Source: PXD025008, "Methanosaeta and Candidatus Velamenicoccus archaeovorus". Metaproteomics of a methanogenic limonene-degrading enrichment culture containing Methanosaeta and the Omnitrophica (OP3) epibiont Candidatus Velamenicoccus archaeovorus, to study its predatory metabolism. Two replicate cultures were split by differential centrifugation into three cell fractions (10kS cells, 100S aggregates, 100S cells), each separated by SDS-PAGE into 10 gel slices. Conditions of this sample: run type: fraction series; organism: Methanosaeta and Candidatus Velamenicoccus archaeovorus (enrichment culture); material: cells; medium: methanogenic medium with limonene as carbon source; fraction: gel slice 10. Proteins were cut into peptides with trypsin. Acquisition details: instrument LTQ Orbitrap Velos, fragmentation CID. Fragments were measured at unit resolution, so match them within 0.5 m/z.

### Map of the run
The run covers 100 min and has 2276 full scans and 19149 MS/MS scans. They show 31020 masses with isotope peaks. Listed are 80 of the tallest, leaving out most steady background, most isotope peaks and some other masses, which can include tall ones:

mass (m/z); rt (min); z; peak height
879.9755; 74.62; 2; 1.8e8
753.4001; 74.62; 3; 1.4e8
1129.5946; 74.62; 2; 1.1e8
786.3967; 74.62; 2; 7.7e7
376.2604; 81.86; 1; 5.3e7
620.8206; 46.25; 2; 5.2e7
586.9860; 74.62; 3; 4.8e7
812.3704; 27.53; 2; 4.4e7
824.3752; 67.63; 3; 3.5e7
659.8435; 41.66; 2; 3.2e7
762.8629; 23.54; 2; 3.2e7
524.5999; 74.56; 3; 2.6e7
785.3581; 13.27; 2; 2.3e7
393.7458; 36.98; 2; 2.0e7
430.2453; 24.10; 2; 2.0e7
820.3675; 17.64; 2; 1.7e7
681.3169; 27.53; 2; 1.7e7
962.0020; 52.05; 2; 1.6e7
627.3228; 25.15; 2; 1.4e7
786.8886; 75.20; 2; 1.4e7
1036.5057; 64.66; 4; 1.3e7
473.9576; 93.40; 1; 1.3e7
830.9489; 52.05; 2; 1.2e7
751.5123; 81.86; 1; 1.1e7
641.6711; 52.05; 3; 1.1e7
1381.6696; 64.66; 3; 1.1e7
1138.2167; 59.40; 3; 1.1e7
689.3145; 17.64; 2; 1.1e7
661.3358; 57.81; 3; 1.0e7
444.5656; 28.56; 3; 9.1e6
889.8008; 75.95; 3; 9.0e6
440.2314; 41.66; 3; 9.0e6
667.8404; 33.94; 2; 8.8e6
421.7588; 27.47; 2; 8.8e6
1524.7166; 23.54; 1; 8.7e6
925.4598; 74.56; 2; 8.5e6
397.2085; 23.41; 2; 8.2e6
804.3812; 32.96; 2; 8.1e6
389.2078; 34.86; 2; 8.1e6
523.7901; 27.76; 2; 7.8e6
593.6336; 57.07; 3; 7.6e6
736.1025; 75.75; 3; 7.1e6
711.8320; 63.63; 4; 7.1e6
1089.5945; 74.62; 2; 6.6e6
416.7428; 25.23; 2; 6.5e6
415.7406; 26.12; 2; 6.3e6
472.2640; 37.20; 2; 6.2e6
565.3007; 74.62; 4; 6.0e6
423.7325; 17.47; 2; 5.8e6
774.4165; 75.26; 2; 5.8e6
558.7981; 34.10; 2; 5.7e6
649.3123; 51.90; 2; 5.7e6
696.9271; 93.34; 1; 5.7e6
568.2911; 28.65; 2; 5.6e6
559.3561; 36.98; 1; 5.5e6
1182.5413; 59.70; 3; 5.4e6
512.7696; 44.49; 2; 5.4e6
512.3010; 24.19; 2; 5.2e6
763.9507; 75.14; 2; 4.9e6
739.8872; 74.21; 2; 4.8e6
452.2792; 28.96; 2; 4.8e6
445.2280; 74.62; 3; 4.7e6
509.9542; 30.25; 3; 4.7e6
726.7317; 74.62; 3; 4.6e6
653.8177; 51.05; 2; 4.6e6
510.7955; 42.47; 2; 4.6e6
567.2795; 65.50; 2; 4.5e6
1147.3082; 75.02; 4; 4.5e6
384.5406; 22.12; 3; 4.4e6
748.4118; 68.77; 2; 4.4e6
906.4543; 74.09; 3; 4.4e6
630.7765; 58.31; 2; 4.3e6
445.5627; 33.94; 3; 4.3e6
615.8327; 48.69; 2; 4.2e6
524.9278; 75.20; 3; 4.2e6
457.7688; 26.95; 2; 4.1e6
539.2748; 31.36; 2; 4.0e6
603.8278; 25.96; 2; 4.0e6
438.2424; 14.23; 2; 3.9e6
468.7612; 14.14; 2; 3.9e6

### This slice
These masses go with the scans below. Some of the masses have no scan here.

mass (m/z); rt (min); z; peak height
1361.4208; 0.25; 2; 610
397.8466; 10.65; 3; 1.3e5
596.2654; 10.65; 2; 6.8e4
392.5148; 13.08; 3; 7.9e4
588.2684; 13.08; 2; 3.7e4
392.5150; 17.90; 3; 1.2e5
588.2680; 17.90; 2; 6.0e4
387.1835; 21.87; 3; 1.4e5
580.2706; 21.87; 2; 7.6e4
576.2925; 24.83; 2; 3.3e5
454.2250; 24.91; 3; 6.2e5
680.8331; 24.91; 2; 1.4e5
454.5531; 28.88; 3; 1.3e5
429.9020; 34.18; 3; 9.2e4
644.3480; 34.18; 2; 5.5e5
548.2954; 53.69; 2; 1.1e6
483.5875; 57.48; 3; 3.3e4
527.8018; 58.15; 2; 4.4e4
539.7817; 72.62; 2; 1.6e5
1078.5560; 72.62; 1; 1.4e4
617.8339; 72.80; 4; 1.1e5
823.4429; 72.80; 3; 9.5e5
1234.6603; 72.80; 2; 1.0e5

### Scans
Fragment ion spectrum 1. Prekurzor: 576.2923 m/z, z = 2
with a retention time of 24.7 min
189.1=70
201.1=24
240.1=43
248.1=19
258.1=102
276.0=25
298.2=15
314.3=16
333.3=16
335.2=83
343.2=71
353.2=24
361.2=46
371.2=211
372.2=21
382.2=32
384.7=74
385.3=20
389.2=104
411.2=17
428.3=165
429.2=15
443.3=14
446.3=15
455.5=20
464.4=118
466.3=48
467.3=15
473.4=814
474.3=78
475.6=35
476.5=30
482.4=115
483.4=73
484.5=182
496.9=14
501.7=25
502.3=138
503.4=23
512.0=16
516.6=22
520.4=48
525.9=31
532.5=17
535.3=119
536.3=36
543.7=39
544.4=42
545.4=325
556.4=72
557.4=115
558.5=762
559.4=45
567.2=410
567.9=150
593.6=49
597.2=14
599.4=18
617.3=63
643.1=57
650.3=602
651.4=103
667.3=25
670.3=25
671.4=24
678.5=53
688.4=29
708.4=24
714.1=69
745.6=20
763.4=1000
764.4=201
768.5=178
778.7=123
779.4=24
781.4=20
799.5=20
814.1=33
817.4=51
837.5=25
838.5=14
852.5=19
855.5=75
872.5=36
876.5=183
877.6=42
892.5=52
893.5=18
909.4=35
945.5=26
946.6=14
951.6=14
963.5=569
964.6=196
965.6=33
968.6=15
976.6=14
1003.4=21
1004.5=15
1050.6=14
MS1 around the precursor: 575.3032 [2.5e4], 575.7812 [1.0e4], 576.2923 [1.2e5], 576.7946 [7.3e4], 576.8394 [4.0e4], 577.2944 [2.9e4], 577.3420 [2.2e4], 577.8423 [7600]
What it could be:
1. TSSIIDAESTK (99%)
Peaks accounted for:
335.2  y3
464.4  y4
535.3  y5
650.3  y6
763.4  y7
382.2  y7++
876.5  y8
963.5  y9
482.4  y9++
189.1  b2
389.2  b4
502.3  b5
617.3  b6
688.4  b7
817.4  b8
945.5  y9-H2O
473.4  y9-H2O++
258.1  b3-H2O
371.2  b4-H2O
670.3  b7-H2O
361.2  a4
567.2  precursor-H2O++
372.2  b4-H2O M+1
503.4  b5 M+1
536.3  y5 M+1
651.4  y6 M+1
764.4  y7 M+1
877.6  y8 M+1
964.6  y9 M+1

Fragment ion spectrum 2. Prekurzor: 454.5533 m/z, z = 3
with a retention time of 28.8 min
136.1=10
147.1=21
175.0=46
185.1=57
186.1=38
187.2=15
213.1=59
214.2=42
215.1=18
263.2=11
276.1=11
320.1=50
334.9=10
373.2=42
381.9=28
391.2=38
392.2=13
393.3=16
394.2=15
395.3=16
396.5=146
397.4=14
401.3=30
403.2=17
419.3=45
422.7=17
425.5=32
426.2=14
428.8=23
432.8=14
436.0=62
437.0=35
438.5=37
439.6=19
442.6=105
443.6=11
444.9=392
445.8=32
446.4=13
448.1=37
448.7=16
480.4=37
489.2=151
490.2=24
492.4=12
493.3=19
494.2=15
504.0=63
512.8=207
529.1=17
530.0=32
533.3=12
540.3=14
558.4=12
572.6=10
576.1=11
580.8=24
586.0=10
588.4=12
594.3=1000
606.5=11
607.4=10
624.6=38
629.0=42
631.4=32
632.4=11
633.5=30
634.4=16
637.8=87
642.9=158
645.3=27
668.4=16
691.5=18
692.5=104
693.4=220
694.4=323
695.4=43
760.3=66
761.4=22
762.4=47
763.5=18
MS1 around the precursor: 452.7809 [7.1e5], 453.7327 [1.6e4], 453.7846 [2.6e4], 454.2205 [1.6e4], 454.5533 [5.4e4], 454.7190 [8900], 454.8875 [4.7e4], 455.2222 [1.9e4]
What it could be:
1. SSYENLQN[+0.9840]HIR (95%)
Peaks accounted for:
512.8  y8++
396.5  y9+++
637.8  y10++
694.4  b6
320.1  b3-H2O
147.1  a2
594.3  y9++ or b10++
695.4  b6 M+1

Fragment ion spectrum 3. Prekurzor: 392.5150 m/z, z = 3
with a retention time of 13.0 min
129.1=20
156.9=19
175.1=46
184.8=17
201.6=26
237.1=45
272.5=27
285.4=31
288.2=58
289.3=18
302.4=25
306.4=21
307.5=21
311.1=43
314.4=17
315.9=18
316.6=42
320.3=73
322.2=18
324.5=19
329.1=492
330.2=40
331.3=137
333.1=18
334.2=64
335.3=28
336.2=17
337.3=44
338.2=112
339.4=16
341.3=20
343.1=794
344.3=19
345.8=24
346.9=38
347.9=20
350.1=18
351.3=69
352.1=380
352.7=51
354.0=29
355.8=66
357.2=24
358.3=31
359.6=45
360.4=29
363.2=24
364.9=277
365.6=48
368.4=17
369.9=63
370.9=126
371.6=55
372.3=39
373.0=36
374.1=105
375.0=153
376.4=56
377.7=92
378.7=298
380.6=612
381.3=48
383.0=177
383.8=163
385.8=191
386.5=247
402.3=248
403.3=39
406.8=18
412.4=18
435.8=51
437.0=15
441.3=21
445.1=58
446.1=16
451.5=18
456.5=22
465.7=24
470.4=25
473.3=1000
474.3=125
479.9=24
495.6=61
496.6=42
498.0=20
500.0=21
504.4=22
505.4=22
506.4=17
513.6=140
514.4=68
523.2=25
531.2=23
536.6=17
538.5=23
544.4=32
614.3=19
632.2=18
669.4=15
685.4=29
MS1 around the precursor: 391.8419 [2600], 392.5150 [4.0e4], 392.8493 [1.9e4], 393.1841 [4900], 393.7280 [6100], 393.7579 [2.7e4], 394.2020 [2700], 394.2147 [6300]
What it could be:
1. M[+15.9949]HDMTAANLR (75%)
2. MHDM[+15.9949]TAANLR (20%)
Same sequence; the site is what is uncertain.
Peaks accounted for, taking the likeliest candidate:
175.1  y1
288.2  y2
402.3  y3
473.3  y4
544.4  y5
531.2  b4
352.1  b6++
343.1  b6-H2O++
378.7  b7-H2O++
386.5  precursor-H2O+++
403.3  y3 M+1
474.3  y4 M+1

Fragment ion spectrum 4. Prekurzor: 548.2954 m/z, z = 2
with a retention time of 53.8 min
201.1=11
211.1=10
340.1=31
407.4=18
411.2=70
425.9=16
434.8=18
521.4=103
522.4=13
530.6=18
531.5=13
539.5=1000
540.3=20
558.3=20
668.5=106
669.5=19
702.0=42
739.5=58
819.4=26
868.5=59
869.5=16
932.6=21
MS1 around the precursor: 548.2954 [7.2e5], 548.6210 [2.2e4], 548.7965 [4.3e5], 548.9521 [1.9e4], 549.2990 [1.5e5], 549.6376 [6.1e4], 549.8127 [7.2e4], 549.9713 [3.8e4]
What it could be:
1. QVEAFNFLK (99%)
Peaks accounted for:
407.4  y3
521.4  y4
668.5  y5
739.5  y6
868.5  y7
340.1  b3-NH3
411.2  b4-NH3
558.3  b5-NH3
819.4  b7-NH3
932.6  b8-NH3
539.5  precursor-H2O++
522.4  y4 M+1
669.5  y5 M+1
869.5  y7 M+1

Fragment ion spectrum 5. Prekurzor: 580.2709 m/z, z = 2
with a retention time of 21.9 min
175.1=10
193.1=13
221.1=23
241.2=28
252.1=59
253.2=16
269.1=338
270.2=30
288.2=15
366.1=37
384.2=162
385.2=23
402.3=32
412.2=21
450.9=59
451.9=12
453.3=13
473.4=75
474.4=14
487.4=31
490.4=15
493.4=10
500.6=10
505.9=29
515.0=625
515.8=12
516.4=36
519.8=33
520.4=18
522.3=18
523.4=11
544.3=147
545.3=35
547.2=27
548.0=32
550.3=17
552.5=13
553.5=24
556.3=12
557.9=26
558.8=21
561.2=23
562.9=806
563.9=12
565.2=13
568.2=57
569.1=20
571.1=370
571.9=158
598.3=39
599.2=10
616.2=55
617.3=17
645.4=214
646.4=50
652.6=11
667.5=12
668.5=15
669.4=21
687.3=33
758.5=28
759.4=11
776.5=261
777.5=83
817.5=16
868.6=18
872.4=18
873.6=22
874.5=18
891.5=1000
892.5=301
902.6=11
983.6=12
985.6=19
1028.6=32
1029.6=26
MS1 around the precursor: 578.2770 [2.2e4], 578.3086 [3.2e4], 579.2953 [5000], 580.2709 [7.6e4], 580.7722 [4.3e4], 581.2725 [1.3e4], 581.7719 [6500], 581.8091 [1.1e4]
What it could be:
1. MHDMTAANLR (99%)
Peaks accounted for:
402.3  y3
473.4  y4
544.3  y5
645.4  y6
776.5  y7
891.5  y8
1028.6  y9
515.0  y9++
269.1  b2
384.2  b3
616.2  b5
687.3  b6
873.6  y8-H2O
252.1  b2-NH3
366.1  b3-H2O
598.3  b5-H2O
669.4  b6-H2O
241.2  a2
571.1  precursor-H2O++
385.2  b3 M+1
474.4  y4 M+1
545.3  y5 M+1
599.2  b5-H2O M+1
617.3  b5 M+1
646.4  y6 M+1
777.5  y7 M+1
892.5  y8 M+1
1029.6  y9 M+1

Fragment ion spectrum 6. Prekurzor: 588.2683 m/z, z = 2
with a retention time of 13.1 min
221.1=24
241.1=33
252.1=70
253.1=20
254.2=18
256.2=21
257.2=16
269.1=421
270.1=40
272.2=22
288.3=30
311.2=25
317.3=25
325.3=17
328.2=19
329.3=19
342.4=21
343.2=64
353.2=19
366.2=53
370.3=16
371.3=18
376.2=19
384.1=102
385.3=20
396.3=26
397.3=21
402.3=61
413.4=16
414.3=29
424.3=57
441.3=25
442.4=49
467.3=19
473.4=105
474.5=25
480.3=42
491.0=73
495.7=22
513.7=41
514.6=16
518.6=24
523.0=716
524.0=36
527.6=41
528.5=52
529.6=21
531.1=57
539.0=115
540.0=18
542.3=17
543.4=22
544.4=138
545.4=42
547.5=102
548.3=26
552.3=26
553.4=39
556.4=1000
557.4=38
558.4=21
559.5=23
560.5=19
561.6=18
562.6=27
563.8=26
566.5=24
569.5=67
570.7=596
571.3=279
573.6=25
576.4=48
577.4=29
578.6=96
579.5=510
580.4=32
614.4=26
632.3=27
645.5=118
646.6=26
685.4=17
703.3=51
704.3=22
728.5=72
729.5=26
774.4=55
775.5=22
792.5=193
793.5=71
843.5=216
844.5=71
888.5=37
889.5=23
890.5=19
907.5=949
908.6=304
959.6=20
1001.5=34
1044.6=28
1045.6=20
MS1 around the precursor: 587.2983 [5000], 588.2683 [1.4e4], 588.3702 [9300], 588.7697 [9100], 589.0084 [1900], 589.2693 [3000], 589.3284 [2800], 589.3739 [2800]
Relative to scan 5, this peptide measures about 15.99 Da heavier. The peaks in common include that scan's b2, b3, y3, y4, y5 and y6. Shifted by that mass: scan 5's b5 to 632.3, b6 to 703.3, y7 to 792.5, y8 to 907.5, y9 to 1044.6.
What it could be:
1. MHDM[+15.9949]TAANLR (99%)
Peaks accounted for:
288.3  y2
402.3  y3
473.4  y4
544.4  y5
645.5  y6
792.5  y7
907.5  y8
1044.6  y9
523.0  y9++
269.1  b2
384.1  b3
632.3  b5
703.3  b6
888.5  b8
1001.5  b9
366.2  b3-H2O
241.1  a2
579.5  precursor-H2O++
474.5  y4 M+1
545.4  y5 M+1
646.6  y6 M+1
704.3  b6 M+1
793.5  y7 M+1
908.6  y8 M+1
1045.6  y9 M+1

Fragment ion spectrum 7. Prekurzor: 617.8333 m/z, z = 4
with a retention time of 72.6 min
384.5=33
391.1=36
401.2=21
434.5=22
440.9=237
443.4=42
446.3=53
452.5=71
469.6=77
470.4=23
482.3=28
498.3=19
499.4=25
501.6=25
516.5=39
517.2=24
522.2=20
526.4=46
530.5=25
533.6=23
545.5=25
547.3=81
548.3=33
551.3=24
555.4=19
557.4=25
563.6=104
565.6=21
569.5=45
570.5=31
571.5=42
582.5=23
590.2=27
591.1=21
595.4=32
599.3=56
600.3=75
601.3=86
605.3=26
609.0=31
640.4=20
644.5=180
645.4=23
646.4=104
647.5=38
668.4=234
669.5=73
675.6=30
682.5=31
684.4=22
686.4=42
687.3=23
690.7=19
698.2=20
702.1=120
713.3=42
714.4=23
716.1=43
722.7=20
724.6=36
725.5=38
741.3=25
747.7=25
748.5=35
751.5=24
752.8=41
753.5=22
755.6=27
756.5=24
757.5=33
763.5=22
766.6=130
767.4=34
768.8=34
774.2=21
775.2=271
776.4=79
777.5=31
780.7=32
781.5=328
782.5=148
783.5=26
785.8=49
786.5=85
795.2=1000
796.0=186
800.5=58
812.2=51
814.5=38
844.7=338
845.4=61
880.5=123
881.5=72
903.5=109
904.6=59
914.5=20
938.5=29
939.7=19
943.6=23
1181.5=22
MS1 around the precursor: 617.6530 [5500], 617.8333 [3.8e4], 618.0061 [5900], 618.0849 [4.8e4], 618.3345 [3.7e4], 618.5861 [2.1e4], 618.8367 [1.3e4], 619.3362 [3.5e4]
What it could be:
1. VLVADGLLVGEDPTSVQEVTDLAK (99%)
Peaks accounted for:
446.3  y4
547.3  y5
646.4  y6
903.5  y8
644.5  y12++
702.1  y13++
766.6  y14++
795.2  y15++
844.7  y16++
498.3  b5
668.4  b7
781.5  b8
880.5  b9
440.9  b9++
1181.5  b12
763.5  b8-H2O
548.3  y5 M+1
647.5  y6 M+1
669.5  b7 M+1
782.5  b8 M+1
881.5  b9 M+1
904.6  y8 M+1

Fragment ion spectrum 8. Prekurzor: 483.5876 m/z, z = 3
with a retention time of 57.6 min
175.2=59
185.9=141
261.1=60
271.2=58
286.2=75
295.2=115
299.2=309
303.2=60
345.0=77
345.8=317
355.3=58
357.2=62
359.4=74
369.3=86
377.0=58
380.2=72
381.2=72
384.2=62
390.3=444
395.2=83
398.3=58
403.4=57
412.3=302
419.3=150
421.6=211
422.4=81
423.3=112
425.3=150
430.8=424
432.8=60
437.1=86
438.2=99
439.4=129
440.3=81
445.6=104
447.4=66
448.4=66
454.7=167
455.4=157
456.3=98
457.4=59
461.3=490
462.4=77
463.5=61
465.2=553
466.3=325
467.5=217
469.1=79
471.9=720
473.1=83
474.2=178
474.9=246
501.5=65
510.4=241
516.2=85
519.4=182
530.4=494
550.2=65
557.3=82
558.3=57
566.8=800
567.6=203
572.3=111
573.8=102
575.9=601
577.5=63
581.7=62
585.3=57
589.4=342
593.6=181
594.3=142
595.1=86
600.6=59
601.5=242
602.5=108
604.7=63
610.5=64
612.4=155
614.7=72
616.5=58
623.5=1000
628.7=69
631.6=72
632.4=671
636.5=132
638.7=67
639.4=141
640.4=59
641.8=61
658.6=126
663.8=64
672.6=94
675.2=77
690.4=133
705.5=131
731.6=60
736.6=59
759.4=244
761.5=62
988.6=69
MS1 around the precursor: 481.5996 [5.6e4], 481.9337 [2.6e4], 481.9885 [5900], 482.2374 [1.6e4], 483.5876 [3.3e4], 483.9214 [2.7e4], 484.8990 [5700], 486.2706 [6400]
What it could be:
1. NALIEAFTQASQR (99%)
Peaks accounted for:
175.2  y1
303.2  y2
390.3  y3
461.3  y4
589.4  y5
295.2  y5++
690.4  y6
345.8  y6++
419.3  y7++
454.7  y8++
519.4  y9++
575.9  y10++
632.4  y11++
299.2  b3
412.3  b4
612.4  b6
759.4  b7
380.2  b7++
430.8  b8++
988.6  b9
530.4  b10++
573.8  b11++
572.3  y5-NH3
395.2  b4-NH3
462.4  y4 M+1

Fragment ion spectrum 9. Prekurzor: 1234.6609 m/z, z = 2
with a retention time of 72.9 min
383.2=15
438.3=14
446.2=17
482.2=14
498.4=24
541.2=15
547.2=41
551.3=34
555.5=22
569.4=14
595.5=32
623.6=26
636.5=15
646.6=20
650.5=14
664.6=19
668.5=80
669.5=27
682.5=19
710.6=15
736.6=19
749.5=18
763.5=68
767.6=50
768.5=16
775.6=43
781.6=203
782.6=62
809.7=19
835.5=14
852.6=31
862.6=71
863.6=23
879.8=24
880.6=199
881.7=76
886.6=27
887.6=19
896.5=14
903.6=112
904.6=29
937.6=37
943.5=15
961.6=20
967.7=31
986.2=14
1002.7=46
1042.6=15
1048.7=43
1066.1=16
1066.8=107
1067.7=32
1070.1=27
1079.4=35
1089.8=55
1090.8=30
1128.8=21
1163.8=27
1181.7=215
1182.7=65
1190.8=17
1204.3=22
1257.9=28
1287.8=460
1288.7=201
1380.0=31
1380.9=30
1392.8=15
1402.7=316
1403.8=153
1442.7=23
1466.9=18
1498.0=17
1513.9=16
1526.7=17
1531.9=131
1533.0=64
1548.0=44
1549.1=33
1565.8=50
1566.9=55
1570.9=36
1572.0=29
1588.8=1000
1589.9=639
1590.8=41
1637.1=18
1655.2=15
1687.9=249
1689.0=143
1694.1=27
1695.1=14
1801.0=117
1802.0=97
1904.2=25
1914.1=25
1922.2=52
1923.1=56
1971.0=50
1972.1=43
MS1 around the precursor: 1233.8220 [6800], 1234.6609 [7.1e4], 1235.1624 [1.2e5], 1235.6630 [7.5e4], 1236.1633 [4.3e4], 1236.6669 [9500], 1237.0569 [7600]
Same neutral mass as scan 7, at another charge and at about the same time. Recurring here: that scan's b5, b7, b8, b9, b12 and y8.
What it could be:
1. VLVADGLLVGEDPTSVQEVTDLAK (99%)
Peaks accounted for:
775.6  y7
903.6  y8
1002.7  y9
1089.8  y10
1287.8  y12
1402.7  y13
1531.9  y14
1588.8  y15
1687.9  y16
1801.0  y17
1914.1  y18
1971.0  y19
1128.8  y22++
498.4  b5
555.5  b6
668.5  b7
781.6  b8
880.6  b9
937.6  b10
1066.8  b11
1181.7  b12
1565.8  b16
1922.2  b19
886.6  y8-NH3
1570.9  y15-H2O
763.5  b8-H2O
862.6  b9-H2O
1048.7  b11-H2O
1163.8  b12-H2O
1548.0  b16-H2O
1904.2  b19-H2O
852.6  a9
669.5  b7 M+1
782.6  b8 M+1
881.7  b9 M+1
887.6  y8-NH3 M+1
904.6  y8 M+1
1067.7  b11 M+1
1090.8  y10 M+1
1182.7  b12 M+1
1288.7  y12 M+1
1403.8  y13 M+1
1533.0  y14 M+1
1549.1  b16-H2O M+1
1566.9  b16 M+1
1572.0  y15-H2O M+1
1589.9  y15 M+1
1689.0  y16 M+1
1802.0  y17 M+1
1923.1  b19 M+1
1972.1  y19 M+1

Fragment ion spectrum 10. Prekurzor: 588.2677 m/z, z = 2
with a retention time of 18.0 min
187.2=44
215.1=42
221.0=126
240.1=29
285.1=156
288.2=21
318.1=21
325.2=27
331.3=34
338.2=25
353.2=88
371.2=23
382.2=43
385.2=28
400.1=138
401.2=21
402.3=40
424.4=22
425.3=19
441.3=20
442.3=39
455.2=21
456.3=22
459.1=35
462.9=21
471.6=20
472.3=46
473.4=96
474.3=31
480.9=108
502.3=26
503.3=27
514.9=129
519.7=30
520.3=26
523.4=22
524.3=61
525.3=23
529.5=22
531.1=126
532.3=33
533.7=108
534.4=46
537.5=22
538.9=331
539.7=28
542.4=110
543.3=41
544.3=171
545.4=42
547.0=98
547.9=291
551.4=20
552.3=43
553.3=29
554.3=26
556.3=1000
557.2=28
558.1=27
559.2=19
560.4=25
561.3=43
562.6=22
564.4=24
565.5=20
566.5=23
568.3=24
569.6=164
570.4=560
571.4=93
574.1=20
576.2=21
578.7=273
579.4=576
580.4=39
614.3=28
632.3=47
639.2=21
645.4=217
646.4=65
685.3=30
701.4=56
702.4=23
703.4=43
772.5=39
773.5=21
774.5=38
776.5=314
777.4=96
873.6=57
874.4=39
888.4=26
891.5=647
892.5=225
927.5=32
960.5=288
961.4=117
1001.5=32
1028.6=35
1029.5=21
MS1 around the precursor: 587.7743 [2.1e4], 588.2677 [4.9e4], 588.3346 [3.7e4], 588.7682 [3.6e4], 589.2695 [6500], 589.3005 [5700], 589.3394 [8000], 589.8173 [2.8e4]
Same precursor as scan 6, but 5 min later. A modification may sit on another residue here, which would move the fragments between the two sites. The peaks in common include that scan's b6, b8, b9, y2, y3, y4, y5 and y6.
What it could be:
1. M[+15.9949]HDMTAANLR (99%)
Peaks accounted for:
288.2  y2
402.3  y3
473.4  y4
544.3  y5
645.4  y6
776.5  y7
891.5  y8
1028.6  y9
514.9  y9++
285.1  b2
400.1  b3
531.1  b4
632.3  b5
703.4  b6
888.4  b8
1001.5  b9
456.3  y4-NH3
382.2  b3-H2O
614.3  b5-H2O
685.3  b6-H2O
503.3  a4
579.4  precursor-H2O++
401.2  b3 M+1
474.3  y4 M+1
545.4  y5 M+1
646.4  y6 M+1
777.4  y7 M+1
892.5  y8 M+1
1029.5  y9 M+1

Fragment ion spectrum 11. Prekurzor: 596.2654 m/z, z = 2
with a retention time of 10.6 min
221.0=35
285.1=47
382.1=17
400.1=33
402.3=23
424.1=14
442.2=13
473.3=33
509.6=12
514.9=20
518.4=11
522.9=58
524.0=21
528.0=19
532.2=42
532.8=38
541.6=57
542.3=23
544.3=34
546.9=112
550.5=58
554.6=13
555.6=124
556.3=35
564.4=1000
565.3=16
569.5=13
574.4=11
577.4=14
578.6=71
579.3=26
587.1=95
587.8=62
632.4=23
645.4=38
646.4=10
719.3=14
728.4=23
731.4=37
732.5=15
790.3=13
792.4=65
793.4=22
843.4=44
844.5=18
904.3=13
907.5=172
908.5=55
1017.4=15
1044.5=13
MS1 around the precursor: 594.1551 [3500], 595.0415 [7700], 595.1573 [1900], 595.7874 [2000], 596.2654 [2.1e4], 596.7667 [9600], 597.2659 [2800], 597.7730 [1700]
Relative to scan 6, the neutral mass is about 15.99 Da heavier. The peaks in common include that scan's y3, y4, y5, y6, y7, y8 and y9++. Shifted by that mass: scan 6's b2 to 285.1, b3 to 400.1, b8 to 904.3, b9 to 1017.4.
What it could be:
1. M[+15.9949]HDM[+15.9949]TAANLR (99%)
Peaks accounted for:
402.3  y3
473.3  y4
544.3  y5
645.4  y6
792.4  y7
907.5  y8
522.9  y9++
285.1  b2
400.1  b3
790.3  b7
904.3  b8
1017.4  b9
587.1  precursor-H2O++
646.4  y6 M+1
793.4  y7 M+1
908.5  y8 M+1

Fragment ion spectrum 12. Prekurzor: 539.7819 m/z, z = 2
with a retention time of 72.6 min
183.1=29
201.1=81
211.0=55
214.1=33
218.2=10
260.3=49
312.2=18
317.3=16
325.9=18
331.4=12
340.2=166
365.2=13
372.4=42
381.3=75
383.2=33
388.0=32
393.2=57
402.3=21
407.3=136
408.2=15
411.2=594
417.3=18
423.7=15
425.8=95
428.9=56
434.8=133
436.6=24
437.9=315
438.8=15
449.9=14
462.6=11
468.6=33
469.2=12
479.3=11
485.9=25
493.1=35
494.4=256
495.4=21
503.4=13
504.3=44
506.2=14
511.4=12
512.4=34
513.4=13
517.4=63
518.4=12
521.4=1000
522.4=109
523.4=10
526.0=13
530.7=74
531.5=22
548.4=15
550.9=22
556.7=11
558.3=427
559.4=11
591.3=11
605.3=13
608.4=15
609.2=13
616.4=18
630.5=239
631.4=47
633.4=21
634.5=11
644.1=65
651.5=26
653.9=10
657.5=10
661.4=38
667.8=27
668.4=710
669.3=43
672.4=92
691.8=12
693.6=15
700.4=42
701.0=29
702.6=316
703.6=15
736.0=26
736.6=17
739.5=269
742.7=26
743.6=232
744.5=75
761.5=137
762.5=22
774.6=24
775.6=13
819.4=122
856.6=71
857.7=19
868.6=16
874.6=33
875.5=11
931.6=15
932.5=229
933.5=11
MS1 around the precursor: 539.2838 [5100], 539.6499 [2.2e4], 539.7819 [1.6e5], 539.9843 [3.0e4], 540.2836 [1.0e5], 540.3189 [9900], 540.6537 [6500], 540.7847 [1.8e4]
Against scan 4, the neutral mass is about 17.03 Da lighter. Recurring here: that scan's y3, y4, y5 and y6.
What it could be:
1. [-17.0265]-QVEAFNFLK (99%)
Peaks accounted for:
260.3  y2
407.3  y3
521.4  y4
668.4  y5
739.5  y6
434.8  y7++
340.2  b3
411.2  b4
558.3  b5
672.4  b6
819.4  b7
932.5  b8
504.3  y4-NH3
425.8  y7-H2O++
393.2  b4-H2O
183.1  a2
383.2  a4
408.2  y3 M+1
522.4  y4 M+1
559.4  b5 M+1
669.3  y5 M+1
933.5  b8 M+1

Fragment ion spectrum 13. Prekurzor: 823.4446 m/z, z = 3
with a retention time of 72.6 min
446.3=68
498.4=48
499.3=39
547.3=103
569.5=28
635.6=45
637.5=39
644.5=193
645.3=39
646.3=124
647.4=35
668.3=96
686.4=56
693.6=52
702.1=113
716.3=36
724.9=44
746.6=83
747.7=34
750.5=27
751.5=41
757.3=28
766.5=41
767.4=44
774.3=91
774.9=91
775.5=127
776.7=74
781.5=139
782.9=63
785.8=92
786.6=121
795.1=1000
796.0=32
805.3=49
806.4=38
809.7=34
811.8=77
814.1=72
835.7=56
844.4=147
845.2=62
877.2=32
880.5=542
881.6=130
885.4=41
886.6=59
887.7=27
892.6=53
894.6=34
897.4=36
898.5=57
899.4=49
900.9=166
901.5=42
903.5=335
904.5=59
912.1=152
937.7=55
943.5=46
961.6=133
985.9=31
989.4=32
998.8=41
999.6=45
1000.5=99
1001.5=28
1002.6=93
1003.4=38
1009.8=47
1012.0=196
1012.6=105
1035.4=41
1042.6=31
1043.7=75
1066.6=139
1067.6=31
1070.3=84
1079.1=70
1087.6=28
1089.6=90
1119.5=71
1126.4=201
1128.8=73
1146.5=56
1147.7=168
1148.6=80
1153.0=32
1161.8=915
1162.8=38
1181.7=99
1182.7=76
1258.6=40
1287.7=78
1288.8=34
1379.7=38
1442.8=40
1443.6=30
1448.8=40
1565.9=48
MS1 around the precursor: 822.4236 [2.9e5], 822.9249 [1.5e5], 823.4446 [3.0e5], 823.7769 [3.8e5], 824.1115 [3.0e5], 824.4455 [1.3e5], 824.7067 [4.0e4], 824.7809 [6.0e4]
The same neutral mass as scan 9, in a different charge state and at about the same time. The peaks in common include scan 9's b12, b16, y7, y8, y9, y10, y12 and y22++.
What it could be:
1. VLVADGLLVGEDPTSVQEVTDLAK (99%)
Peaks accounted for:
446.3  y4
547.3  y5
646.3  y6
775.5  y7
903.5  y8
1002.6  y9
1089.6  y10
1287.7  y12
644.5  y12++
702.1  y13++
766.5  y14++
795.1  y15++
844.4  y16++
900.9  y17++
1043.7  y20++
1079.1  y21++
1128.8  y22++
498.4  b5
668.3  b7
781.5  b8
880.5  b9
937.7  b10
1066.6  b11
1181.7  b12
1379.7  b14
1565.9  b16
912.1  b18++
961.6  b19++
1012.0  b20++
1126.4  b22++
1161.8  b23++
1448.8  b15-H2O
647.4  y6 M+1
776.7  y7 M+1
881.6  b9 M+1
904.5  y8 M+1
1003.4  y9 M+1
1067.6  b11 M+1
1182.7  b12 M+1
1288.8  y12 M+1

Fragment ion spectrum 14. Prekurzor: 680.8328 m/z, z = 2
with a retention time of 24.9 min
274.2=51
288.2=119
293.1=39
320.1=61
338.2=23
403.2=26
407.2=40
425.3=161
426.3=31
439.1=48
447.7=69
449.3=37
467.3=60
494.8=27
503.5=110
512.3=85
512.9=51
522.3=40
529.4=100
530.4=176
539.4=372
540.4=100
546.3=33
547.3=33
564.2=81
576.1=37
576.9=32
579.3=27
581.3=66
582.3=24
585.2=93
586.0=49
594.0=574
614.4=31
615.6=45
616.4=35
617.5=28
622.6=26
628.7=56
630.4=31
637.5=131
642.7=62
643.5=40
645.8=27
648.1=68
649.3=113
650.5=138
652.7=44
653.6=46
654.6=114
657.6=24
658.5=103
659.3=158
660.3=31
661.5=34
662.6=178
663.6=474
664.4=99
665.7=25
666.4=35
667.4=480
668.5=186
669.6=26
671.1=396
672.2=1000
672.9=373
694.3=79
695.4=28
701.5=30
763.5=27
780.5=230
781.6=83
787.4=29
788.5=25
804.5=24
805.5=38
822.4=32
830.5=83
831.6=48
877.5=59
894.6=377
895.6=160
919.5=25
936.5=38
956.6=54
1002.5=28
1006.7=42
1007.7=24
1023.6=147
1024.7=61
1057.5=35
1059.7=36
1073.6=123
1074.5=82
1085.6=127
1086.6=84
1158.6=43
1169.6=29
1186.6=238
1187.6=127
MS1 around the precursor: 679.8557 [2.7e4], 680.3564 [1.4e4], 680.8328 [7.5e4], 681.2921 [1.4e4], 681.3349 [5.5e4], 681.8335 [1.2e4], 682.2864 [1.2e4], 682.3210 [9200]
What it could be:
1. SSYENLQNHIR (99%)
Peaks accounted for:
288.2  y2
425.3  y3
539.4  y4
667.4  y5
780.5  y6
894.6  y7
1023.6  y8
512.3  y8++
637.5  y10++
338.2  b3
467.3  b4
581.3  b5
694.3  b6
822.4  b7
936.5  b8
1073.6  b9
522.3  y4-NH3
650.5  y5-NH3
763.5  y6-NH3
877.5  y7-NH3
503.5  y8-H2O++
320.1  b3-H2O
449.3  b4-H2O
564.2  b5-NH3
804.5  b7-H2O
919.5  b8-NH3
594.0  y9++ or b10++
1186.6  b10 or y9
672.2  precursor-H2O++
426.3  y3 M+1
540.4  y4 M+1
582.3  b5 M+1
668.5  y5 M+1
695.4  b6 M+1
781.6  y6 M+1
895.6  y7 M+1
1024.7  y8 M+1
1074.5  b9 M+1

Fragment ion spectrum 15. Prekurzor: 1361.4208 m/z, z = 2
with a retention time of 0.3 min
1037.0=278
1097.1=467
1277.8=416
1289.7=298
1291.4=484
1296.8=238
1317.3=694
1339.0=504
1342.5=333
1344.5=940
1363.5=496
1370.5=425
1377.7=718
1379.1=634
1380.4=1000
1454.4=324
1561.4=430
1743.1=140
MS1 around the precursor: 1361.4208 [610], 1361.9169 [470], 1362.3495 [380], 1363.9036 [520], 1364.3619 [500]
What it could be: no peptide assigned

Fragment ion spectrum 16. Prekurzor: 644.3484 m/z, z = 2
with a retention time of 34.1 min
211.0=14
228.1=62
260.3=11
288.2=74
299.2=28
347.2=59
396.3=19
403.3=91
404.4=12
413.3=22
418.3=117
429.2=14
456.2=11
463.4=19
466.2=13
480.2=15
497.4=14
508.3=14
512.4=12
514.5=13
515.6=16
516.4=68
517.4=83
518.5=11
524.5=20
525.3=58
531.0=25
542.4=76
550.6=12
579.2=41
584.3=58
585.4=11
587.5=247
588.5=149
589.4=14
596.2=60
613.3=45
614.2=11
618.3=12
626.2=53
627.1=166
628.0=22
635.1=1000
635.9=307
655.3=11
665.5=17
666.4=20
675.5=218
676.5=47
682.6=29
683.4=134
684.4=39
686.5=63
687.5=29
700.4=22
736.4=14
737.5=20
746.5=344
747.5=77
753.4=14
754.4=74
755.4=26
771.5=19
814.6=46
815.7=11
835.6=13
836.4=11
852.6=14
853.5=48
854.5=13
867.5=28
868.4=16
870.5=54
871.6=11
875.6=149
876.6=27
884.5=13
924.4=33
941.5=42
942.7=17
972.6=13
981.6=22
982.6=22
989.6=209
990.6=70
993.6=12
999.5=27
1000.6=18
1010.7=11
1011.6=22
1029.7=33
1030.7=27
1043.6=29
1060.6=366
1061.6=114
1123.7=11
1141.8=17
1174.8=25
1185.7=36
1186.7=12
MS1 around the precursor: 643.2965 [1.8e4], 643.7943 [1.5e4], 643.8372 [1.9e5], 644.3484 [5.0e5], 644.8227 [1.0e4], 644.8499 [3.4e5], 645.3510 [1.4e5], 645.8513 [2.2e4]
What it could be:
1. INANEASAVASLK (99%)
Peaks accounted for:
347.2  y3
418.3  y4
517.4  y5
588.5  y6
675.5  y7
746.5  y8
875.6  y9
989.6  y10
1060.6  y11
531.0  y11++
1174.8  y12
228.1  b2
299.2  b3
413.3  b4
542.4  b5
613.3  b6
700.4  b7
870.5  b9
941.5  b10
1043.6  y11-NH3
525.3  b5-NH3
596.2  b6-NH3
683.4  b7-NH3
754.4  b8-NH3
853.5  b9-NH3
924.4  b10-NH3
1011.6  b11-NH3
635.1  precursor-H2O++
518.5  y5 M+1
589.4  y6 M+1
614.2  b6 M+1
676.5  y7 M+1
684.4  b7-NH3 M+1
747.5  y8 M+1
755.4  b8-NH3 M+1
854.5  b9-NH3 M+1
871.6  b9 M+1
876.6  y9 M+1
942.7  b10 M+1
990.6  y10 M+1
1061.6  y11 M+1

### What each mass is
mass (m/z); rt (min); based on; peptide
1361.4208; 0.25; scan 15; no label
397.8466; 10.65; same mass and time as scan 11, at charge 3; M[+15.9949]HDM[+15.9949]TAANLR
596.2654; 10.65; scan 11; M[+15.9949]HDM[+15.9949]TAANLR
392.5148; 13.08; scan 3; M[+15.9949]HDMTAANLR (site uncertain)
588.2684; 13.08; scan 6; MHDM[+15.9949]TAANLR
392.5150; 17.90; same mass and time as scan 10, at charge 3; M[+15.9949]HDMTAANLR
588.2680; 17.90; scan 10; M[+15.9949]HDMTAANLR
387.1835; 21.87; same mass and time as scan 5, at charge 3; MHDMTAANLR
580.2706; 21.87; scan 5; MHDMTAANLR
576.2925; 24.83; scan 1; TSSIIDAESTK
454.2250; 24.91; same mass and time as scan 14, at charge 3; SSYENLQNHIR
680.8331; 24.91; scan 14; SSYENLQNHIR
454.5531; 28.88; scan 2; SSYENLQN[+0.9840]HIR
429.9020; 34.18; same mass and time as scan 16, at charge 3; INANEASAVASLK
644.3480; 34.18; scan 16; INANEASAVASLK
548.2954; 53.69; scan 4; QVEAFNFLK
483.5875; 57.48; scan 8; NALIEAFTQASQR
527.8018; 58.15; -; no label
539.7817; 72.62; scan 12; [-17.0265]-QVEAFNFLK
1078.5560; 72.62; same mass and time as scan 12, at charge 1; [-17.0265]-QVEAFNFLK
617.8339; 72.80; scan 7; VLVADGLLVGEDPTSVQEVTDLAK
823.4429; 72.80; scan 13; VLVADGLLVGEDPTSVQEVTDLAK
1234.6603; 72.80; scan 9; VLVADGLLVGEDPTSVQEVTDLAK